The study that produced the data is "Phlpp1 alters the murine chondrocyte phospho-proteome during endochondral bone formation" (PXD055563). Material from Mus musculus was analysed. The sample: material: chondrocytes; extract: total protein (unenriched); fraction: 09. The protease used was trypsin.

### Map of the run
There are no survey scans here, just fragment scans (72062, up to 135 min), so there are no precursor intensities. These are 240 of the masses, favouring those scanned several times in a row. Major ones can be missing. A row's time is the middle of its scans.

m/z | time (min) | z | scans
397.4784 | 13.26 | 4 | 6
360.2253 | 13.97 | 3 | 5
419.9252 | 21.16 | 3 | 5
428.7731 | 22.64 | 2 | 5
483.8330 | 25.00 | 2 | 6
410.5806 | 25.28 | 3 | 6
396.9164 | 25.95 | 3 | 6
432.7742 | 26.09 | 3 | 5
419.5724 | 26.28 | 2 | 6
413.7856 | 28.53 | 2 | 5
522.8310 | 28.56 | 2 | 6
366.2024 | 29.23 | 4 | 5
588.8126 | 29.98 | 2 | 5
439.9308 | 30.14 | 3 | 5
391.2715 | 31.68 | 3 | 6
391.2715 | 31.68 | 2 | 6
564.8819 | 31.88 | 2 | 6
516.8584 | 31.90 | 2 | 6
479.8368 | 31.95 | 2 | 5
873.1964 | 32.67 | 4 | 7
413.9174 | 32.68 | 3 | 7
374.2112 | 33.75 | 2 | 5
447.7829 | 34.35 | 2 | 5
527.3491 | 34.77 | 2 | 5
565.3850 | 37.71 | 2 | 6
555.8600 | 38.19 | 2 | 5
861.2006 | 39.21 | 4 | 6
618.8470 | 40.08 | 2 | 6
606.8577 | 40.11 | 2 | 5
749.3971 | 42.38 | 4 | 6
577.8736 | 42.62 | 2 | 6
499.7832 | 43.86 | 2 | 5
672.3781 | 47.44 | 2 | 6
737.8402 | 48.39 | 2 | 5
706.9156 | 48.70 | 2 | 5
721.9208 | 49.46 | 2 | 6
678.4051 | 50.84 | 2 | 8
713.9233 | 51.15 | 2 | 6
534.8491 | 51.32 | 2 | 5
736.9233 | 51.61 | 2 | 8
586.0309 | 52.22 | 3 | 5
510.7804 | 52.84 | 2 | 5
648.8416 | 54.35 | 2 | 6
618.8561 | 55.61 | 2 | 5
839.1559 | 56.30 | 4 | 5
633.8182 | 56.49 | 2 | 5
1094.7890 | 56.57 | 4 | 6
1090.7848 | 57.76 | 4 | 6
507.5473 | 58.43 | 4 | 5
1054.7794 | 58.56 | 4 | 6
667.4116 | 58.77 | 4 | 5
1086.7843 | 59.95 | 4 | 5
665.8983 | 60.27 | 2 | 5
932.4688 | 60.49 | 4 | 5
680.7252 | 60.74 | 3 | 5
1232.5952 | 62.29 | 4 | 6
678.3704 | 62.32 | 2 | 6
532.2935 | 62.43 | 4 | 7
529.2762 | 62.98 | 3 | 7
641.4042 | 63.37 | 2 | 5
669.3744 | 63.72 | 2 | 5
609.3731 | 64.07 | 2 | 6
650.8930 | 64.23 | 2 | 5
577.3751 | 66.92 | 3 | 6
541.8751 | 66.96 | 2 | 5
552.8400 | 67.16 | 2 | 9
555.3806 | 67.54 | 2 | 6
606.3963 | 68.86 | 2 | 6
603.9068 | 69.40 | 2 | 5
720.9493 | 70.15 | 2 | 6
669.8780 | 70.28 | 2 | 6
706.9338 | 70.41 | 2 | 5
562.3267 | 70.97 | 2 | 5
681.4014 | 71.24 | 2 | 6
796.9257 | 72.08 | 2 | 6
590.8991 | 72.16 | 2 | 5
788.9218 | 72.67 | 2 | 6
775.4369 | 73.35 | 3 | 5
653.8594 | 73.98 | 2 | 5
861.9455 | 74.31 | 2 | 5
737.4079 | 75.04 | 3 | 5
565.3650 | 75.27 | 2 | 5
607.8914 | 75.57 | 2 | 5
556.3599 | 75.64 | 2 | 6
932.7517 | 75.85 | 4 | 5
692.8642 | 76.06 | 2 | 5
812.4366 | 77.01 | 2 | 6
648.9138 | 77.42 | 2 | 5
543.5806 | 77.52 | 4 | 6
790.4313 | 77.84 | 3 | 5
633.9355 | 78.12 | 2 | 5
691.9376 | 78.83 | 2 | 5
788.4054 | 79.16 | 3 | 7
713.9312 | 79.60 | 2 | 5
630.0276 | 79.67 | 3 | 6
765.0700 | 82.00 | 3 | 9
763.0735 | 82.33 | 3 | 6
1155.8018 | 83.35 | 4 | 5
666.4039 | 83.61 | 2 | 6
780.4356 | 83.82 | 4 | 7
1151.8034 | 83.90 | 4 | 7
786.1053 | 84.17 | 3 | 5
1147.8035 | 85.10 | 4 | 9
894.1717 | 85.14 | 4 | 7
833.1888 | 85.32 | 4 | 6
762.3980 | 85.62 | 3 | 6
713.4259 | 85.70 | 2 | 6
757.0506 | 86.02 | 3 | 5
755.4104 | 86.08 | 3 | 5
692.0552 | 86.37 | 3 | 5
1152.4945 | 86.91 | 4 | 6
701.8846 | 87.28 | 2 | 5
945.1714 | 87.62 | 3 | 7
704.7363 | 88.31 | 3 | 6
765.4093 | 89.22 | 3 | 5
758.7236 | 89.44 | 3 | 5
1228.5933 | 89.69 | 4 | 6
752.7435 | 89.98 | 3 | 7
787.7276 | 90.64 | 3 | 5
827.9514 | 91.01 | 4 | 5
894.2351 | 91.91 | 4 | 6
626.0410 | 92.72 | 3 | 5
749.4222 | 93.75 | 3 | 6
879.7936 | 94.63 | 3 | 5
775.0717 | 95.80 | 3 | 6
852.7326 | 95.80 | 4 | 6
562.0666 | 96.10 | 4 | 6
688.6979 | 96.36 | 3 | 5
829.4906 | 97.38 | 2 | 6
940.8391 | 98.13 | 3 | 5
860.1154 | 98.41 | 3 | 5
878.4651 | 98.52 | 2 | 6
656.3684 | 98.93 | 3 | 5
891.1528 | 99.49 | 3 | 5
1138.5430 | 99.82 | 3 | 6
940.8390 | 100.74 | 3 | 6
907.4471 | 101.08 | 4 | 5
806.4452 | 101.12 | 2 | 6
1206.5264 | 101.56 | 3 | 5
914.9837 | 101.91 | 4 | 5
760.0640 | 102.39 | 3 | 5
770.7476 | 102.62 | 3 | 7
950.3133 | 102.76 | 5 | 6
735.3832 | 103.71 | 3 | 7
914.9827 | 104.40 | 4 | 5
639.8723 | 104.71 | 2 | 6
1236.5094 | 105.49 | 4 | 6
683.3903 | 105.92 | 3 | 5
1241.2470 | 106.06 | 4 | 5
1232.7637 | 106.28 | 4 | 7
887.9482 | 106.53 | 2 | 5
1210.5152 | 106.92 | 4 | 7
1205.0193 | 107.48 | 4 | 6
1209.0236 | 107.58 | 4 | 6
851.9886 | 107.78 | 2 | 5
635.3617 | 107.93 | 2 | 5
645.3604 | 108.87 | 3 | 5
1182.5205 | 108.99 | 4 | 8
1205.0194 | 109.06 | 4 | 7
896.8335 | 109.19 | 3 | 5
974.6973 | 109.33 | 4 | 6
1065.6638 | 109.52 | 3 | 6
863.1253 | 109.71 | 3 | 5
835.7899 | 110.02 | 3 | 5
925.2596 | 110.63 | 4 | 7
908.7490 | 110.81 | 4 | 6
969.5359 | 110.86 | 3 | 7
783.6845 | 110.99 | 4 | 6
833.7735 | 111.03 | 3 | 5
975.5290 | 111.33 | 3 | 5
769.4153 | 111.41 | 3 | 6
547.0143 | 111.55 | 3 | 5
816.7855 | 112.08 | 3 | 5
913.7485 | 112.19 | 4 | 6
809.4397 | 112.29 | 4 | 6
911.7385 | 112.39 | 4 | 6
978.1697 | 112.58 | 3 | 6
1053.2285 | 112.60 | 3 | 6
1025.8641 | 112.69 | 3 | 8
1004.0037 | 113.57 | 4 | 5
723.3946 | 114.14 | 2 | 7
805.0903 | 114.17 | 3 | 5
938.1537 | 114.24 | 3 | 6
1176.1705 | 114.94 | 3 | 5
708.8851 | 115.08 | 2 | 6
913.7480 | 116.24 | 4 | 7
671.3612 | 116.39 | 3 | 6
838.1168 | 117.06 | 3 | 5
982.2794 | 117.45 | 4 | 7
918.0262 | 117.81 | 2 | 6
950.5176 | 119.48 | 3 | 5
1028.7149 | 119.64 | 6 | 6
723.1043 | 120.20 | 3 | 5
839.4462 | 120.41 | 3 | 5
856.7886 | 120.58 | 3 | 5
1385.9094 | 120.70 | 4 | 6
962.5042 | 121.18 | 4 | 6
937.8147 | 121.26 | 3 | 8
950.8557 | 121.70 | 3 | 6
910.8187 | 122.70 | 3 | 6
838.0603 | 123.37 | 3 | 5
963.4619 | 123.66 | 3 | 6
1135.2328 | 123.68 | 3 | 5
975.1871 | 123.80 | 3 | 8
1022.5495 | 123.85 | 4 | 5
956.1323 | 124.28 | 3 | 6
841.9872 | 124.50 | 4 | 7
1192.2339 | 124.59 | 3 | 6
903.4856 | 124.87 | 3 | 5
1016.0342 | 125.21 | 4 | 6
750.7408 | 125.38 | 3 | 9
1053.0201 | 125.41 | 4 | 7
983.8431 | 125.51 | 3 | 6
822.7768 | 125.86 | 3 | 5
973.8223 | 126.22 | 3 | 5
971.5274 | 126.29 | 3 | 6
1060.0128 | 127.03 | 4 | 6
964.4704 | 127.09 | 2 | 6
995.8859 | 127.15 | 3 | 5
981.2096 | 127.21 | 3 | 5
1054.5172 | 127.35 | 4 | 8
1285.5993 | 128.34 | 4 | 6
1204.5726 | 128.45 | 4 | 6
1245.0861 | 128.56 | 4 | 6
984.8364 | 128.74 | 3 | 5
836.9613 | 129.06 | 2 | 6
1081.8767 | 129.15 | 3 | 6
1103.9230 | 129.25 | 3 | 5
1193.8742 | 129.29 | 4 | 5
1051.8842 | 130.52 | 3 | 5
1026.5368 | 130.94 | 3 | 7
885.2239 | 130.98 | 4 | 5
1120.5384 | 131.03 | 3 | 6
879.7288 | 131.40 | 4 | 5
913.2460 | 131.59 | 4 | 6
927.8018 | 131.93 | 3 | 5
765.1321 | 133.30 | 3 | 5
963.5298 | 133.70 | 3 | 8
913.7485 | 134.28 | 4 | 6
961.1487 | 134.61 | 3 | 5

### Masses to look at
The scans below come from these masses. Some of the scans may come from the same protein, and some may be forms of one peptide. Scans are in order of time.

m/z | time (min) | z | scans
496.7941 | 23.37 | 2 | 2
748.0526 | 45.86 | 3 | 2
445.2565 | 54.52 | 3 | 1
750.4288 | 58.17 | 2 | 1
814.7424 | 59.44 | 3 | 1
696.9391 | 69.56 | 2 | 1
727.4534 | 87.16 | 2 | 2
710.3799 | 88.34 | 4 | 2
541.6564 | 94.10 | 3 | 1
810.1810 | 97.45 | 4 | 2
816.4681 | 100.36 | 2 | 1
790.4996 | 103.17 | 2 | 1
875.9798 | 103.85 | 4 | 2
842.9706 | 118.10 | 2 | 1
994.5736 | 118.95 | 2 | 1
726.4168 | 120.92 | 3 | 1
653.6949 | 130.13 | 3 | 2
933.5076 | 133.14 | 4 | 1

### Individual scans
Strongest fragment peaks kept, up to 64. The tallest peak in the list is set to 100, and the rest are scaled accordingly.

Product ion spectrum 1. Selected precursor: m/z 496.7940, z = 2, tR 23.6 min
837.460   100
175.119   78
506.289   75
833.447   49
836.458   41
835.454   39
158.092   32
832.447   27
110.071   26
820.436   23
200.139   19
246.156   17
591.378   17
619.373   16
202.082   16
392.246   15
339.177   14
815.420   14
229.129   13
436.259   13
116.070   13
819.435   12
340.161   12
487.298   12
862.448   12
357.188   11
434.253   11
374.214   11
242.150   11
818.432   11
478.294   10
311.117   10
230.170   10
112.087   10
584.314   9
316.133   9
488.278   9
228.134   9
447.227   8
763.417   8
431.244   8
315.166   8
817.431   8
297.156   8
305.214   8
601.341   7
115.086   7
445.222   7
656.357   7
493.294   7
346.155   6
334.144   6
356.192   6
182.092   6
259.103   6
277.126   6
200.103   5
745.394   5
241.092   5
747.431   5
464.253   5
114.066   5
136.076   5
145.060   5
Proposed sequence: (tmtpro)-SGGLQAR
Match confidence: likely, 65%
Source protein: Transformation related protein 53 target 5 (Trp53tg5, Q9D976), if the peptide is right
Explained peaks:
112.087	imm(R-NH3)
158.092	y1-NH3
175.119	y1
228.134	int(GGL)
229.129	y2-NH3
246.156	y2
305.214	tag ion
356.192	int(GGLQ)
357.188	y3-NH3
374.214	y3
392.246	b1
478.294	a3
487.298	y4
488.278	prec-NH3^2
506.289	b3
584.314	y6-NH3
591.378	a4
601.341	y6
619.373	b4
747.431	b5

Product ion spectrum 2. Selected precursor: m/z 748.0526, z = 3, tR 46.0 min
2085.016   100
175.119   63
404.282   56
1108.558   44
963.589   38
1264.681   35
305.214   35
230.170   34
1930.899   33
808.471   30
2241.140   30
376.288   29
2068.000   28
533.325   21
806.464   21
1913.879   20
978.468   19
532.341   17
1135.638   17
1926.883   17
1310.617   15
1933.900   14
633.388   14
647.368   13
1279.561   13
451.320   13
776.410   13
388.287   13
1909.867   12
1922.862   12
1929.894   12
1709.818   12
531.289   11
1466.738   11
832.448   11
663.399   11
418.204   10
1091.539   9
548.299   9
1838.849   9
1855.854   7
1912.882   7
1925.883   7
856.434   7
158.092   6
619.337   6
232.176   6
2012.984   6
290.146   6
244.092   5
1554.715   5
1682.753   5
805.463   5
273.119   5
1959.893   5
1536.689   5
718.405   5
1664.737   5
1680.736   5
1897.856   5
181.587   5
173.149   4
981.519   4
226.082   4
Proposed sequence: (tmtpro)-VENESDEGDK(tmtpro)IQDR
Match confidence: confident, 99%
Source protein: SWI/SNF complex subunit SMARCC1 (Smarcc1, P97496)
Explained peaks:
158.092	y1-NH3
175.119	y1
226.082	int(EN-H2O)
244.092	int(EN)
273.119	y2-NH3
290.146	y2
305.214	tag ion
376.288	a1
404.282	b1
418.204	y3
531.289	y4
533.325	b2
647.368	b3
776.410	b4
856.434	b10^2
963.589	y5
978.468	b6
1135.638	y7
1264.681	y8
1279.561	b9
1466.738	y10
1709.818	y12

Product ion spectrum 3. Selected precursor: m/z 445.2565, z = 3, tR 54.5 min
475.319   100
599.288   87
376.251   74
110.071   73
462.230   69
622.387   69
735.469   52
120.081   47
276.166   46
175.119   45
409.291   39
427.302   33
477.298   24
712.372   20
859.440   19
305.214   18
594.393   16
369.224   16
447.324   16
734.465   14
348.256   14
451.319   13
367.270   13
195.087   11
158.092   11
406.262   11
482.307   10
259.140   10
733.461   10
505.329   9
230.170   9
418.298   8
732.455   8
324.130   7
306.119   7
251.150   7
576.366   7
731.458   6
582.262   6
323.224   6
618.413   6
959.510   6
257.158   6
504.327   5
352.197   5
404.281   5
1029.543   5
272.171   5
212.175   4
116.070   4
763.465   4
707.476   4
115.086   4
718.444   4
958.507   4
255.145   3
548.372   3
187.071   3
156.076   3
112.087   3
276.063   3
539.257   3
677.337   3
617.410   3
Proposed sequence: (tmtpro)-AVFLHGETR
Match confidence: confident, 99%
Source protein: Ribonuclease P protein subunit p30 (Rpp30, O88796)
Explained peaks:
110.071	imm(H)
112.087	imm(R-NH3)
120.081	imm(F)
158.092	y1-NH3
175.119	y1
187.071	int(GE)
195.087	int(HG)
251.150	int(LH)
259.140	y2-NH3
276.166	y2
305.214	tag ion
306.119	int(HGE-H2O)
324.130	int(HGE)
348.256	a1
376.251	b1
447.324	a2
462.230	y4
475.319	b2
582.262	y5-NH3
594.393	a3
599.288	y5
622.387	b3
707.476	a4
712.372	y6
735.469	b4
859.440	y7
958.507	y8

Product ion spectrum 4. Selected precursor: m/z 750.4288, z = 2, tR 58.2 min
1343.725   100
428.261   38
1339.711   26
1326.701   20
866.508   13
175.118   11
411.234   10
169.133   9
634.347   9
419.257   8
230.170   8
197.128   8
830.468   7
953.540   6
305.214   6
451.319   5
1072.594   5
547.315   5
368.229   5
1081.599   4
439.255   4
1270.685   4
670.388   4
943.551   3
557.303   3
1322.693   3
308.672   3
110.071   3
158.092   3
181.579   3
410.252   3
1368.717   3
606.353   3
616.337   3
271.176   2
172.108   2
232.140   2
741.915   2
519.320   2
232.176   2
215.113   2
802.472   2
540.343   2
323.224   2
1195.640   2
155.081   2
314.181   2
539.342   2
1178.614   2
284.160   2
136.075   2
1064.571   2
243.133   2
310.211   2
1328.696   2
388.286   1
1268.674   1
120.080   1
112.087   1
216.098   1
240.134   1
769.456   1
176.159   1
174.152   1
Proposed sequence: (tmtpro)-NQSPVLEPVGR
Match confidence: confident, 99%
Source protein: Ribosomal protein S6 kinase alpha-3 (Rps6ka3, P18654)
Explained peaks:
112.087	imm(R-NH3)
158.092	y1-NH3
175.118	y1
215.113	y2-NH3
232.140	y2
284.160	int(SPV)
305.214	tag ion
310.211	int(PVL)
314.181	y3-NH3
410.252	y4-H2O
411.234	y4-NH3
419.257	b1
428.261	y4
439.255	int(PVLE)
519.320	a2
547.315	b2
557.303	y5
606.353	a3
616.337	b3-H2O
634.347	b3
670.388	y6
741.915	prec-NH3^2
769.456	y7
802.472	a5
830.468	b5
866.508	y8
943.551	b6
953.540	y9
1064.571	y10-NH3
1072.594	b7
1081.599	y10

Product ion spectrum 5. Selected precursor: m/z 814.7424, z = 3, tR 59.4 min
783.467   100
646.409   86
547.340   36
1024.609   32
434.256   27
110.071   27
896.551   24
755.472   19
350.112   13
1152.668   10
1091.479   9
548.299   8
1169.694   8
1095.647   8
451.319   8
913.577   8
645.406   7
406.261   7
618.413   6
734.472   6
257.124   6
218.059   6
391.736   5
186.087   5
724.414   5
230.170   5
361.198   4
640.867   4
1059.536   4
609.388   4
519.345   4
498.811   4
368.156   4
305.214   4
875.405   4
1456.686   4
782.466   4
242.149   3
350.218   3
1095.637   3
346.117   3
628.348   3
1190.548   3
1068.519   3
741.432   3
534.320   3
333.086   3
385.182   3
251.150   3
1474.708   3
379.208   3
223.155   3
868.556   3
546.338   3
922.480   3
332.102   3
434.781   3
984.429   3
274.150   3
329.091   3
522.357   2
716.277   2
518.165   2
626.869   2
Proposed sequence: (tmtpro)-ENPDDSEVPSSSGIDSAK(tmtpro)
Match confidence: probable, 90%
Source protein: General transcription factor IIIC, polypeptide 3 (Gtf3c3, Q3TMP1)
Explained peaks:
305.214	tag ion
406.261	a1
434.256	b1
451.319	y1
522.357	y2
548.299	b2
609.388	y3
724.414	y4
875.405	b5
1091.479	b7
1190.548	b8

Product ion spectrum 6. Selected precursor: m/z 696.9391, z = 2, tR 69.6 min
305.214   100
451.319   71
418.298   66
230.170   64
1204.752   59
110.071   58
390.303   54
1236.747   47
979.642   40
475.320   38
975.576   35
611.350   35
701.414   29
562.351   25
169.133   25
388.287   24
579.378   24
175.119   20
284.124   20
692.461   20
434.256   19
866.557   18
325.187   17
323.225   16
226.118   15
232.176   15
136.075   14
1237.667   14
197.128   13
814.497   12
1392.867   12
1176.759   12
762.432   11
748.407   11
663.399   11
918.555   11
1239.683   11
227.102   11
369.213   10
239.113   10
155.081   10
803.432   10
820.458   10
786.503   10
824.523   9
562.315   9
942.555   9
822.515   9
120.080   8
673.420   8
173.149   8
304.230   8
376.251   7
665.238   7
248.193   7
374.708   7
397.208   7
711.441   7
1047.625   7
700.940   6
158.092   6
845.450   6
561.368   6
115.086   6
Proposed sequence: (tmtpro)-IGPEIQK(tmtpro)
Match confidence: probable, 95%
Source protein: WW domain-binding protein 4 (Wbp4, Q61048)
Explained peaks:
284.124	int(GPE)
305.214	tag ion
390.303	a1
397.208	int(GPEI)
418.298	b1
451.319	y1
475.320	b2
561.368	y2-H2O
562.351	y2-NH3
579.378	y2
673.420	a4
692.461	y3
701.414	b4
786.503	a5
814.497	b5
918.555	y5
942.555	b6
975.576	y6
1392.867	prec

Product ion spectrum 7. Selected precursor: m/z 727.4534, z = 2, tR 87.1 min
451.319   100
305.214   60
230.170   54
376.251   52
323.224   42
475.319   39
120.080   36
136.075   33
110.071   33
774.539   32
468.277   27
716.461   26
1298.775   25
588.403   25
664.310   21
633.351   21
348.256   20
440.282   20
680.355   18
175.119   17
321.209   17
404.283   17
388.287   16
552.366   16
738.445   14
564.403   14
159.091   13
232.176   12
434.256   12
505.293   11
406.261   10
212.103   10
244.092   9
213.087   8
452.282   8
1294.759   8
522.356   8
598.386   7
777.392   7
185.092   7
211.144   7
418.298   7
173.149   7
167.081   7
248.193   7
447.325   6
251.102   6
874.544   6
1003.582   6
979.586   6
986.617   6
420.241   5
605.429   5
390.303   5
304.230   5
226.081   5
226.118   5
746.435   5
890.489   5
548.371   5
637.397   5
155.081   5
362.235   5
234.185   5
Proposed sequence: (tmtpro)-AVLQWTK(tmtpro)
Match confidence: confident, 99%
Source protein: ERO1-like protein alpha (Ero1a, Q8R180)
Explained peaks:
159.091	imm(W)
305.214	tag ion
348.256	a1
376.251	b1
447.325	a2
451.319	y1
475.319	b2
552.366	y2
588.403	b3
716.461	b4
738.445	y3
979.586	y5
1003.582	b6

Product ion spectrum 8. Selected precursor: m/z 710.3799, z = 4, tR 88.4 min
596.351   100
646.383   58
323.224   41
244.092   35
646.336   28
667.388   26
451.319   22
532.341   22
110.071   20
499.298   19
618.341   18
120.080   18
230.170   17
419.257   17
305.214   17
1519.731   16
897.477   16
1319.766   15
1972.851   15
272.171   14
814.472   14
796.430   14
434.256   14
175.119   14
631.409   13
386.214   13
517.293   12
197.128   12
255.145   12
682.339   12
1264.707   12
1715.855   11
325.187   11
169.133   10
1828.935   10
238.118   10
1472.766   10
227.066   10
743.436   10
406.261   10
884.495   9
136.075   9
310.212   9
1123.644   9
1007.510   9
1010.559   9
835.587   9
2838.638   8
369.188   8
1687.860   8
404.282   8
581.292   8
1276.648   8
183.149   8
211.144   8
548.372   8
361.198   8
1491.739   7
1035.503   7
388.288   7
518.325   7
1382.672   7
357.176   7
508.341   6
Proposed sequence: (tmtpro)-DQLQTFSEEHPVLLTEAPLNPR
Match confidence: confident, 99%
Source protein: Alpha-centractin (Actr1a, P61164)
Explained peaks:
110.071	imm(H)
120.080	imm(F)
175.119	y1
255.145	y2-NH3
272.171	y2
305.214	tag ion
310.212	int(PVL)
325.187	int(PLN)
369.188	y3-NH3
386.214	y3
499.298	y4
596.351	y5
667.388	y6
796.430	y7
897.477	y8
1010.559	y9
1123.644	y10
1319.766	y12
1382.672	b9
1491.739	a10
1519.731	b10
1687.860	a12
1715.855	b12
1828.935	b13

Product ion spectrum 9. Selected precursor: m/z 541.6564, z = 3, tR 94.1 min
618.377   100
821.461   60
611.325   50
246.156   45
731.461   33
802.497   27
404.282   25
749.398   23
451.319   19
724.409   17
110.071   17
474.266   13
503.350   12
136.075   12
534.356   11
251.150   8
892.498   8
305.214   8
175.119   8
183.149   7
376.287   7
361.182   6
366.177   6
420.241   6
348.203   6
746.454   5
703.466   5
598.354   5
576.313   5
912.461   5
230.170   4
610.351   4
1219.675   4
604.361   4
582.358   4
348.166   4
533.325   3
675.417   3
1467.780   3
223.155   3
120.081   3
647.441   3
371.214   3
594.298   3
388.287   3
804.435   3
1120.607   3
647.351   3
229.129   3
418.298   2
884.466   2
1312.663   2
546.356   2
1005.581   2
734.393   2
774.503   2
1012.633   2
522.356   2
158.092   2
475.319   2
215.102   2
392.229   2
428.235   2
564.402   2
Proposed sequence: (tmtpro)-VVDLAPLHLDAR
Match confidence: confident, 99%
Source protein: General transcription factor IIIC, polypeptide 3 (Gtf3c3, Q3TMP1)
Explained peaks:
110.071	imm(H)
158.092	y1-NH3
175.119	y1
215.102	int(VD)
223.155	int(LH-CO)
229.129	y2-NH3
246.156	y2
251.150	int(LH)
305.214	tag ion
348.203	int(PLH)
361.182	y3
366.177	int(HLD)
376.287	a1
404.282	b1
474.266	y4
503.350	b2
576.313	int(PLHLD)
594.298	y5-NH3
611.325	y5
618.377	b3
647.351	int(PLHLDA)
703.466	a4
724.409	y6
731.461	b4
774.503	a5
802.497	b5
804.435	y7-NH3
821.461	y7
892.498	y8
1005.581	y9
1012.633	b7
1120.607	y10
1219.675	y11

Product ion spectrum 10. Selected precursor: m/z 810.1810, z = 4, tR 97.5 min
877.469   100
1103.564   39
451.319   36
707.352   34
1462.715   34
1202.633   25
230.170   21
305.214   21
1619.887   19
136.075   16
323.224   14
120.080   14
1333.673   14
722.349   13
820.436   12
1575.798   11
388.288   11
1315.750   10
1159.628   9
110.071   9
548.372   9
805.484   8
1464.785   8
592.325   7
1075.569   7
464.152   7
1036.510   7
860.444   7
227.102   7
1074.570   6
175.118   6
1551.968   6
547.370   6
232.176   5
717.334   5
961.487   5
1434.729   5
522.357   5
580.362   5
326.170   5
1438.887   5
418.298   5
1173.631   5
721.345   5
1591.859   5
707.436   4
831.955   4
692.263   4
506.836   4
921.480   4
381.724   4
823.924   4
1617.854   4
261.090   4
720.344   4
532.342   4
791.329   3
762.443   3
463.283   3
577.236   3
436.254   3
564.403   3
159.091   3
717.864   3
Proposed sequence: (tmtpro)-RATEDPEVMELAFEGMDK(tmtpro)EK(tmtpro)
Match confidence: confident, 99%
Source protein: Nucleolar protein 6 (Nol6, Q8R5K4)
Explained peaks:
120.080	imm(F)
227.102	int(PE)
261.090	int(ME)
305.214	tag ion
326.170	int(PEV)
381.724	b4^2
451.319	y1
506.836	y3^2
580.362	y2
762.443	b4
823.924	b12^2
831.955	y9^2
860.444	b5-NH3
877.469	b5
1075.569	a7
1103.564	b7
1202.633	b8
1315.750	y6
1333.673	b9
1434.729	a10
1462.715	b10
1575.798	b11
1591.859	y8

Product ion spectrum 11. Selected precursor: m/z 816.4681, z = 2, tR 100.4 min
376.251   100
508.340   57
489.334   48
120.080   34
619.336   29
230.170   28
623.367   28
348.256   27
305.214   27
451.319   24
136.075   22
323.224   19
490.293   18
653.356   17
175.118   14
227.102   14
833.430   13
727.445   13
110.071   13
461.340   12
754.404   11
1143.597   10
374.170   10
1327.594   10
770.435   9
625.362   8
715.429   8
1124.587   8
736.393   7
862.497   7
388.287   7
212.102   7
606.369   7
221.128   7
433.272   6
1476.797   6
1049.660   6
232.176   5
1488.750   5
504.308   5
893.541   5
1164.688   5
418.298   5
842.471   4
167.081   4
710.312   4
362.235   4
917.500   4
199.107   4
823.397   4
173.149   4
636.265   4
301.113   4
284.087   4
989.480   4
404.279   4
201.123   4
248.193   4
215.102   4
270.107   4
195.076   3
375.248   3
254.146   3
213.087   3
Proposed sequence: (tmtpro)-ALPEFFN(deam)GK(tmtpro)
Match confidence: confident, 99%
Source protein: SWI/SNF complex subunit SMARCC1 (Smarcc1, P97496) (or a close relative)
Explained peaks:
120.080	imm(F)
199.107	int(PE-CO)
227.102	int(PE)
305.214	tag ion
348.256	a1
374.170	int(PEF)
376.251	b1
451.319	y1
461.340	a2
489.334	b2
508.340	y2
623.367	y3
636.265	int(PEFFN(deam))
715.429	b4
770.435	y4
862.497	b5
917.500	y5
1124.587	b7
1143.597	y7

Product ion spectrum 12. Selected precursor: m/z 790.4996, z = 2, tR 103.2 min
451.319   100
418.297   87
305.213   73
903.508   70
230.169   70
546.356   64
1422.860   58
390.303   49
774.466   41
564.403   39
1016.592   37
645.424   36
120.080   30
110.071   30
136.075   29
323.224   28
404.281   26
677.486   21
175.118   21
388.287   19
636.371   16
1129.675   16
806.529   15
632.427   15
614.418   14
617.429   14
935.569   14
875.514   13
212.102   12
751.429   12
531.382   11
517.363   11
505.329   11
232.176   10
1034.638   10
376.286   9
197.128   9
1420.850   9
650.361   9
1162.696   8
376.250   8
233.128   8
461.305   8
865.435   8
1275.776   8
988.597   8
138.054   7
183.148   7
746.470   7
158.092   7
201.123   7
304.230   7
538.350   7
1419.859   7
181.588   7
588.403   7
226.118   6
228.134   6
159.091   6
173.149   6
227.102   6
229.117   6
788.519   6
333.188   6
Proposed sequence: (tmtpro)-LQVEELLK(tmtpro)
Match confidence: probable, 90%
Also possible: (tmtpro)-LQVEEILK(tmtpro), unlikely, 5%
The sequence fits with Ile and with Leu.
Source protein: Nucleolar protein 6 (Nol6, Q8R5K4) (or a close relative)
Explained peaks for the leading candidate:
201.123	int(VE-CO)
228.134	int(QV)
229.117	int(VE)
305.213	tag ion
390.303	a1
418.297	b1
451.319	y1
546.356	b2
564.403	y2
617.429	a3
645.424	b3
677.486	y3
746.470	a4
774.466	b4
788.519	y4-H2O
806.529	y4
875.514	a5
903.508	b5
935.569	y5
988.597	a6
1016.592	b6
1034.638	y6
1129.675	b7
1162.696	y7

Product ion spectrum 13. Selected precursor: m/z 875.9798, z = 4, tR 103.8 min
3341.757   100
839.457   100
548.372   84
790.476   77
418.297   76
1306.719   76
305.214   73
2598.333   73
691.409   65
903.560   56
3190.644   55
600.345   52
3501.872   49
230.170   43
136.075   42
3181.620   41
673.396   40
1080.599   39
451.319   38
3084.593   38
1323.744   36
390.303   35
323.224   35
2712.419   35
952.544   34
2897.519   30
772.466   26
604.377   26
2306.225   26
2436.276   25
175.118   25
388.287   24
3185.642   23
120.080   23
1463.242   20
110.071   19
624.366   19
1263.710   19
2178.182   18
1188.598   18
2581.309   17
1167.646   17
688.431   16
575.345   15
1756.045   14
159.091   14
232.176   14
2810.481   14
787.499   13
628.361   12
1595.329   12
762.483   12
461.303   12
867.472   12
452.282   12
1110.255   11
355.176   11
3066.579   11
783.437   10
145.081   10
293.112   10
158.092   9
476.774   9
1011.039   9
Proposed sequence: (tmtpro)-IWSVIYEENC(cam)FK(tmtpro)PQTIQRPLASGR
Match confidence: probable, 90%
Source protein: ERO1-like protein alpha (Ero1a, Q8R180)
Explained peaks:
120.080	imm(F)
136.075	imm(Y)
158.092	y1-NH3
159.091	imm(W)
175.118	y1
293.112	int(YE)
305.214	tag ion
390.303	a1
418.297	b1
600.345	y6
604.377	b2
673.396	b3-H2O
691.409	b3
762.483	a4
772.466	b4-H2O
790.476	b4
867.472	y8-NH3
903.560	b5
1323.744	y12
1756.045	y13
2306.225	y17
2581.309	y19-NH3
2598.333	y19
2810.481	y21
2897.519	y22
3066.579	y23-NH3

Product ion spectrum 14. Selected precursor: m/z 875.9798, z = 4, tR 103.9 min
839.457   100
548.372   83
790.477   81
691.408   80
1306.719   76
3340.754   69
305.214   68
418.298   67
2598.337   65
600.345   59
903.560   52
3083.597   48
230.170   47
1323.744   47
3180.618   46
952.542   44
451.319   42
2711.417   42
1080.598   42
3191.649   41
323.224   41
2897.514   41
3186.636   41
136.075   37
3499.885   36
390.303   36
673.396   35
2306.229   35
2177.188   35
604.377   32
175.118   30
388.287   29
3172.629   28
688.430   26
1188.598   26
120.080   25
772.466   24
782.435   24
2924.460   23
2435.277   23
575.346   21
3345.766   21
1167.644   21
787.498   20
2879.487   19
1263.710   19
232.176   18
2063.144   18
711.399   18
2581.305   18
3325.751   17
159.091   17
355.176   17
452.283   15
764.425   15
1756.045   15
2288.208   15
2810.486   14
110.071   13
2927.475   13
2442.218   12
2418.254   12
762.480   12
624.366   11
Same precursor as scan 13 and at about the same time. Shared peaks include scan 13's y1, y6, y12, y13, y17, y19, y21 and y22.
Proposed sequence: (tmtpro)-IWSVIYEENC(cam)FK(tmtpro)PQTIQRPLASGR
Match confidence: confident, 99%
Source protein: ERO1-like protein alpha (Ero1a, Q8R180)
Explained peaks:
120.080	imm(F)
136.075	imm(Y)
159.091	imm(W)
175.118	y1
305.214	tag ion
390.303	a1
418.298	b1
600.345	y6
604.377	b2
673.396	b3-H2O
691.408	b3
762.480	a4
772.466	b4-H2O
790.477	b4
903.560	b5
1323.744	y12
1756.045	y13
2063.144	y15
2177.188	y16
2288.208	y17-H2O
2306.229	y17
2418.254	y18-NH3
2435.277	y18
2581.305	y19-NH3
2598.337	y19
2711.417	y20
2810.486	y21
2879.487	y22-H2O
2897.514	y22
3083.597	y23

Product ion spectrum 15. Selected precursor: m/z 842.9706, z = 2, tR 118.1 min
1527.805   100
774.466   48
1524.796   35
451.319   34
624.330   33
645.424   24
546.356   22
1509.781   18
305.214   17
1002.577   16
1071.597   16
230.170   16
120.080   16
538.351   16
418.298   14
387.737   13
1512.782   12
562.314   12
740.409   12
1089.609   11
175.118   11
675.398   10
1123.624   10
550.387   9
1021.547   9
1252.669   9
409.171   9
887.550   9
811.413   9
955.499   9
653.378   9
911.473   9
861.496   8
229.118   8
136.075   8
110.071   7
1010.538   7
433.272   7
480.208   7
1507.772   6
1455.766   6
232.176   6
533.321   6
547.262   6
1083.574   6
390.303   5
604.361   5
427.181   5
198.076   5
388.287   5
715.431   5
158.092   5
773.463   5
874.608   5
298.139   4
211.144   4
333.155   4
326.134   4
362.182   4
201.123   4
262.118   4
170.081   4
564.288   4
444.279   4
Proposed sequence: (tmtpro)-QEIVSLFNAFGR
Match confidence: confident, 99%
Source protein: ERO1-like protein alpha (Ero1a, Q8R180)
Explained peaks:
120.080	imm(F)
158.092	y1-NH3
175.118	y1
305.214	tag ion
333.155	int(FNA)
362.182	y3-NH3
433.272	b1
547.262	y5-NH3
562.314	b2
564.288	y5
675.398	b3
774.466	b4
861.496	b5
911.473	y8
1010.538	y9
1123.624	y10
1252.669	y11
Likely interfering peptide: (tmtpro)-LQVELDSVTGLLSQSDSK(tmtpro) (3+), giving y1 451.319, y2 538.351, b2 546.356, b3 645.424, y3 653.378, y4 740.409, b5 887.550, y6 955.499, b6 1002.577, b7 1089.609

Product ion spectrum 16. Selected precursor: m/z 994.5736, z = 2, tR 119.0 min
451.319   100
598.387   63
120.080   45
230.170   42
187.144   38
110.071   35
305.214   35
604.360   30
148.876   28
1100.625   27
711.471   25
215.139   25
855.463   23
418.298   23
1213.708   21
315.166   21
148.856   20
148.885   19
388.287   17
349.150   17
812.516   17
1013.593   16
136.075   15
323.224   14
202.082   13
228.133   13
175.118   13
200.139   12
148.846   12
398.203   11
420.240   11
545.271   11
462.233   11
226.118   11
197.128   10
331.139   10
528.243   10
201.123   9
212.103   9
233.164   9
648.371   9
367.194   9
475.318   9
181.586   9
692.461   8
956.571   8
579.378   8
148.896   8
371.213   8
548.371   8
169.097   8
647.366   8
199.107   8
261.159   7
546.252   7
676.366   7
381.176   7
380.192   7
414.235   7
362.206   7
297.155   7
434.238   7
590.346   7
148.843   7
Proposed sequence: TLFSNIVLSGGSTLFK(tmtpro)
Match confidence: confident, 99%
Source protein: Alpha-centractin (Actr1a, P61164) (or a close relative)
Explained peaks:
120.080	imm(F)
187.144	a2
197.128	b2-H2O
200.139	int(NI-CO)
201.123	int(LS)
202.082	int(SN)
215.139	b2
228.133	int(NI)
233.164	int(LF-CO)
261.159	int(LF)
297.155	int(SNI-H2O)
305.214	tag ion
315.166	int(SNI)
331.139	int(FSN-H2O)
349.150	int(FSN)
362.206	b3
414.235	int(SNIV)
451.319	y1
462.233	int(LFSN)
545.271	b5-H2O
546.252	b5-NH3
598.387	y2
648.371	a6
676.366	b6
711.471	y3
812.516	y4
956.571	y6
1013.593	y7
1100.625	y8
1213.708	y9

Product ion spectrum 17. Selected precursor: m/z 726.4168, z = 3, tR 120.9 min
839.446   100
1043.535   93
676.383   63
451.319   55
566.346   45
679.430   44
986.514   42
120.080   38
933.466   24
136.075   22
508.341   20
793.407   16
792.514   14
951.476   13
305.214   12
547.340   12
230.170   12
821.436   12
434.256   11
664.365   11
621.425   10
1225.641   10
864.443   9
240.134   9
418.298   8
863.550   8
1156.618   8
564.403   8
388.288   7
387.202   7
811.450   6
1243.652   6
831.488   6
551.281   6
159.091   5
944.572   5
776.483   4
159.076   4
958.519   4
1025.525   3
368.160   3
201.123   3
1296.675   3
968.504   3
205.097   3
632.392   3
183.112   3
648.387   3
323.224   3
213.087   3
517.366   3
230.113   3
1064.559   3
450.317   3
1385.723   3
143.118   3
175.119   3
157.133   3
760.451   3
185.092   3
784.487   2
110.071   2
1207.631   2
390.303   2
Proposed sequence: (tmtpro)-ELEYFGLSAAILDK(tmtpro)
Match confidence: confident, 99%
Source protein: General transcription factor IIIC, polypeptide 3 (Gtf3c3, Q3TMP1)
Explained peaks:
120.080	imm(F)
136.075	imm(Y)
159.076	int(SA)
183.112	int(LS-H2O)
201.123	int(LS)
205.097	int(FG)
230.113	int(SAA)
305.214	tag ion
368.160	int(YFG)
434.256	b1
451.319	y1
547.340	b2
566.346	y2
648.387	a3
676.383	b3
679.430	y3
792.514	y4
811.450	a4
821.436	b4-H2O
839.446	b4
863.550	y5
958.519	a5
968.504	b5-H2O
986.514	b5
1025.525	b6-H2O
1043.535	b6
1156.618	b7
1225.641	b8-H2O
1243.652	b8
1296.675	b9-H2O
1385.723	b10

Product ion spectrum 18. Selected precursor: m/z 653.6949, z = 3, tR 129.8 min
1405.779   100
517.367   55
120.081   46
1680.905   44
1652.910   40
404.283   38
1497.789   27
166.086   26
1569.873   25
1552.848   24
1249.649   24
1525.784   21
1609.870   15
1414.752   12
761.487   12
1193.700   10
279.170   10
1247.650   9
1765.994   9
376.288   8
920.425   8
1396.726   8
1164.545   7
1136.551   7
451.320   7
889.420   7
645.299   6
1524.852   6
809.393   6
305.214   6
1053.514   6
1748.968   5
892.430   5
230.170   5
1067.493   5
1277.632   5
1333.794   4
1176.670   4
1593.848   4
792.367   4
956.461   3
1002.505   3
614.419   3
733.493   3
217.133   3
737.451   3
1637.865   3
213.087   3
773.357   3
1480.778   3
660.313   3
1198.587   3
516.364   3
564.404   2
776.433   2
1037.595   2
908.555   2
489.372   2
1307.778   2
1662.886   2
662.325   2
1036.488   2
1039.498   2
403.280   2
Proposed sequence: (tmtpro)-VLPFFERPDFQLF
Match confidence: confident, 99%
Source protein: ERO1-like protein alpha (Ero1a, Q8R180)
Explained peaks:
120.081	imm(F)
166.086	y1
213.087	int(PD)
279.170	y2
305.214	tag ion
376.288	a1
404.283	b1
489.372	a2
517.367	b2
614.419	b3
733.493	a4
761.487	b4
908.555	b5
1037.595	b6
1176.670	b7-NH3
1193.700	b7
1198.587	y9
1405.779	b9
1524.852	a10
1552.848	b10
1652.910	a11
1662.886	b11-H2O
1680.905	b11

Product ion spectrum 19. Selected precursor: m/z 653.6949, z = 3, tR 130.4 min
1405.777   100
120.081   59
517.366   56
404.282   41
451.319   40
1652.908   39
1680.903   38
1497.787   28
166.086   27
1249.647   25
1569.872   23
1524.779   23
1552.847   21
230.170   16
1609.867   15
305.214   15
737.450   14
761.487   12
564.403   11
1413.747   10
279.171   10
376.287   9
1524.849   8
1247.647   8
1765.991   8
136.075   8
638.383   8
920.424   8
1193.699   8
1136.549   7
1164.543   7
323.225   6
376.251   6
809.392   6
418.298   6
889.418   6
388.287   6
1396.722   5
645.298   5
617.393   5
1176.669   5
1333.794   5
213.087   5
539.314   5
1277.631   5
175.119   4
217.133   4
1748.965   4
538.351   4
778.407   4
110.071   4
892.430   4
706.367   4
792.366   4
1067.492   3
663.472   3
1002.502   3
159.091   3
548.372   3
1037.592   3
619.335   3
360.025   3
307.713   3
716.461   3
The same precursor as scan 18. Shared peaks include that scan's b4, b6, b7, b9, b10, b11, y1 and y2.
Proposed sequence: (tmtpro)-VLPFFERPDFQLF
Match confidence: confident, 99%
Source protein: ERO1-like protein alpha (Ero1a, Q8R180)
Explained peaks:
120.081	imm(F)
166.086	y1
213.087	int(PD)
279.171	y2
305.214	tag ion
376.287	a1
404.282	b1
517.366	b2
761.487	b4
778.407	y12^2
1037.592	b6
1176.669	b7-NH3
1193.699	b7
1405.777	b9
1524.849	a10
1552.847	b10
1652.908	a11
1680.903	b11

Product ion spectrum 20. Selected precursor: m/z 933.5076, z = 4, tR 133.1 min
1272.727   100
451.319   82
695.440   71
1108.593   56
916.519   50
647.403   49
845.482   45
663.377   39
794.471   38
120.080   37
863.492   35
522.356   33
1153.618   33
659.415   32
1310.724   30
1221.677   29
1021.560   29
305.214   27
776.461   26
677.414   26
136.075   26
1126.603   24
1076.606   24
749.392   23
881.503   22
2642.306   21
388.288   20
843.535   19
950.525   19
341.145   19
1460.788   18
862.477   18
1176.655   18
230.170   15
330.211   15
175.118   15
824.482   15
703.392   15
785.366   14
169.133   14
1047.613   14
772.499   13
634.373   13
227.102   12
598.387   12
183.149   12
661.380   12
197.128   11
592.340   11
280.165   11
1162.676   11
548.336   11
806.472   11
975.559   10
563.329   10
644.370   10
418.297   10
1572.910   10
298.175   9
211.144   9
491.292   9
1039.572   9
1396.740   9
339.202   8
Proposed sequence: (tmtpro)-SVGVFSSASLAVEYVDSLLPENPLQEPFK(tmtpro)
Match confidence: probable, 90%
Source protein: Methylsterol monooxygenase 1 (Msmo1, Q9CRA4)
Explained peaks:
120.080	imm(F)
136.075	imm(Y)
183.149	int(LP-CO)
211.144	int(LP)
227.102	int(PE)
305.214	tag ion
339.202	int(PLQ)
341.145	int(PEN)
451.319	y1
548.336	b3
598.387	y2
647.403	b4
695.440	y3
776.461	b5-H2O
794.471	b5
806.472	y4-H2O
824.482	y4
863.492	b6-H2O
881.503	b6
950.525	b7-H2O
1021.560	b8-H2O
1039.572	b8
1047.613	y6-H2O
1108.593	b9-H2O
1126.603	b9
1162.676	y7
1221.677	b10-H2O
1310.724	b11

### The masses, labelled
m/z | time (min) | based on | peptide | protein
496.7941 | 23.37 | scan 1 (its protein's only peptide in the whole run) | (tmtpro)-SGGLQAR (uncertain) | Trp53tg5, if the peptide is right (rests on one peptide)
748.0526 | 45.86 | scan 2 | (tmtpro)-VENESDEGDK(tmtpro)IQDR | Smarcc1
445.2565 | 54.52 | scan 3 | (tmtpro)-AVFLHGETR | Rpp30
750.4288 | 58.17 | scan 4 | (tmtpro)-NQSPVLEPVGR | Rps6ka3
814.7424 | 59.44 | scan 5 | (tmtpro)-ENPDDSEVPSSSGIDSAK(tmtpro) | Gtf3c3
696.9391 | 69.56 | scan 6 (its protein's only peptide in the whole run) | (tmtpro)-IGPEIQK(tmtpro) | Wbp4 (rests on one peptide)
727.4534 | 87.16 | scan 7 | (tmtpro)-AVLQWTK(tmtpro) | Ero1a
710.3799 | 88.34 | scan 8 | (tmtpro)-DQLQTFSEEHPVLLTEAPLNPR | Actr1a
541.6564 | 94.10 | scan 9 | (tmtpro)-VVDLAPLHLDAR | Gtf3c3
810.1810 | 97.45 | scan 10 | (tmtpro)-RATEDPEVMELAFEGMDK(tmtpro)EK(tmtpro) | Nol6
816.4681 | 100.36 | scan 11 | (tmtpro)-ALPEFFN(deam)GK(tmtpro) | Smarcc1 (or a close relative)
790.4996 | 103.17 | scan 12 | (tmtpro)-LQVEELLK(tmtpro) | Nol6 (or a close relative)
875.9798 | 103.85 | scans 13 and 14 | (tmtpro)-IWSVIYEENC(cam)FK(tmtpro)PQTIQRPLASGR | Ero1a
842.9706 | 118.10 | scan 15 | (tmtpro)-QEIVSLFNAFGR | Ero1a
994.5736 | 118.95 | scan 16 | TLFSNIVLSGGSTLFK(tmtpro) | Actr1a (or a close relative)
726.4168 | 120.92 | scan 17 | (tmtpro)-ELEYFGLSAAILDK(tmtpro) | Gtf3c3
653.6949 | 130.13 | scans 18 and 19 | (tmtpro)-VLPFFERPDFQLF | Ero1a
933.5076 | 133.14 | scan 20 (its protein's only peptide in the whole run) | (tmtpro)-SVGVFSSASLAVEYVDSLLPENPLQEPFK(tmtpro) | Msmo1 (rests on one peptide)

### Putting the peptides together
- Scans 2 and 11: 2 peptides of SWI/SNF complex subunit SMARCC1 (Smarcc1, P97496). These scans cover residues 469-477 and 796-809 of its 1104 residues. 1 of the peptides could also come from a close relative.
- Scans 5, 9 and 17: 3 peptides of General transcription factor IIIC, polypeptide 3 (Gtf3c3, Q3TMP1). These scans cover residues 46-63, 478-489 and 663-676 of its 882 residues.
- Scans 7, 13, 14, 15, 18 and 19: 4 peptides of ERO1-like protein alpha (Ero1a, Q8R180). These scans cover residues 150-156, 198-221, 314-326 and 434-445 of its 464 residues.
- Scans 8 and 16: 2 peptides of Alpha-centractin (Actr1a, P61164). These scans cover residues 97-118 and 293-308 of its 376 residues. 1 of the peptides could also come from a close relative.
- Scans 10 and 12: 2 peptides of Nucleolar protein 6 (Nol6, Q8R5K4). These scans cover residues 23-42 and 95-102 of its 1152 residues. 1 of the peptides could also come from a close relative.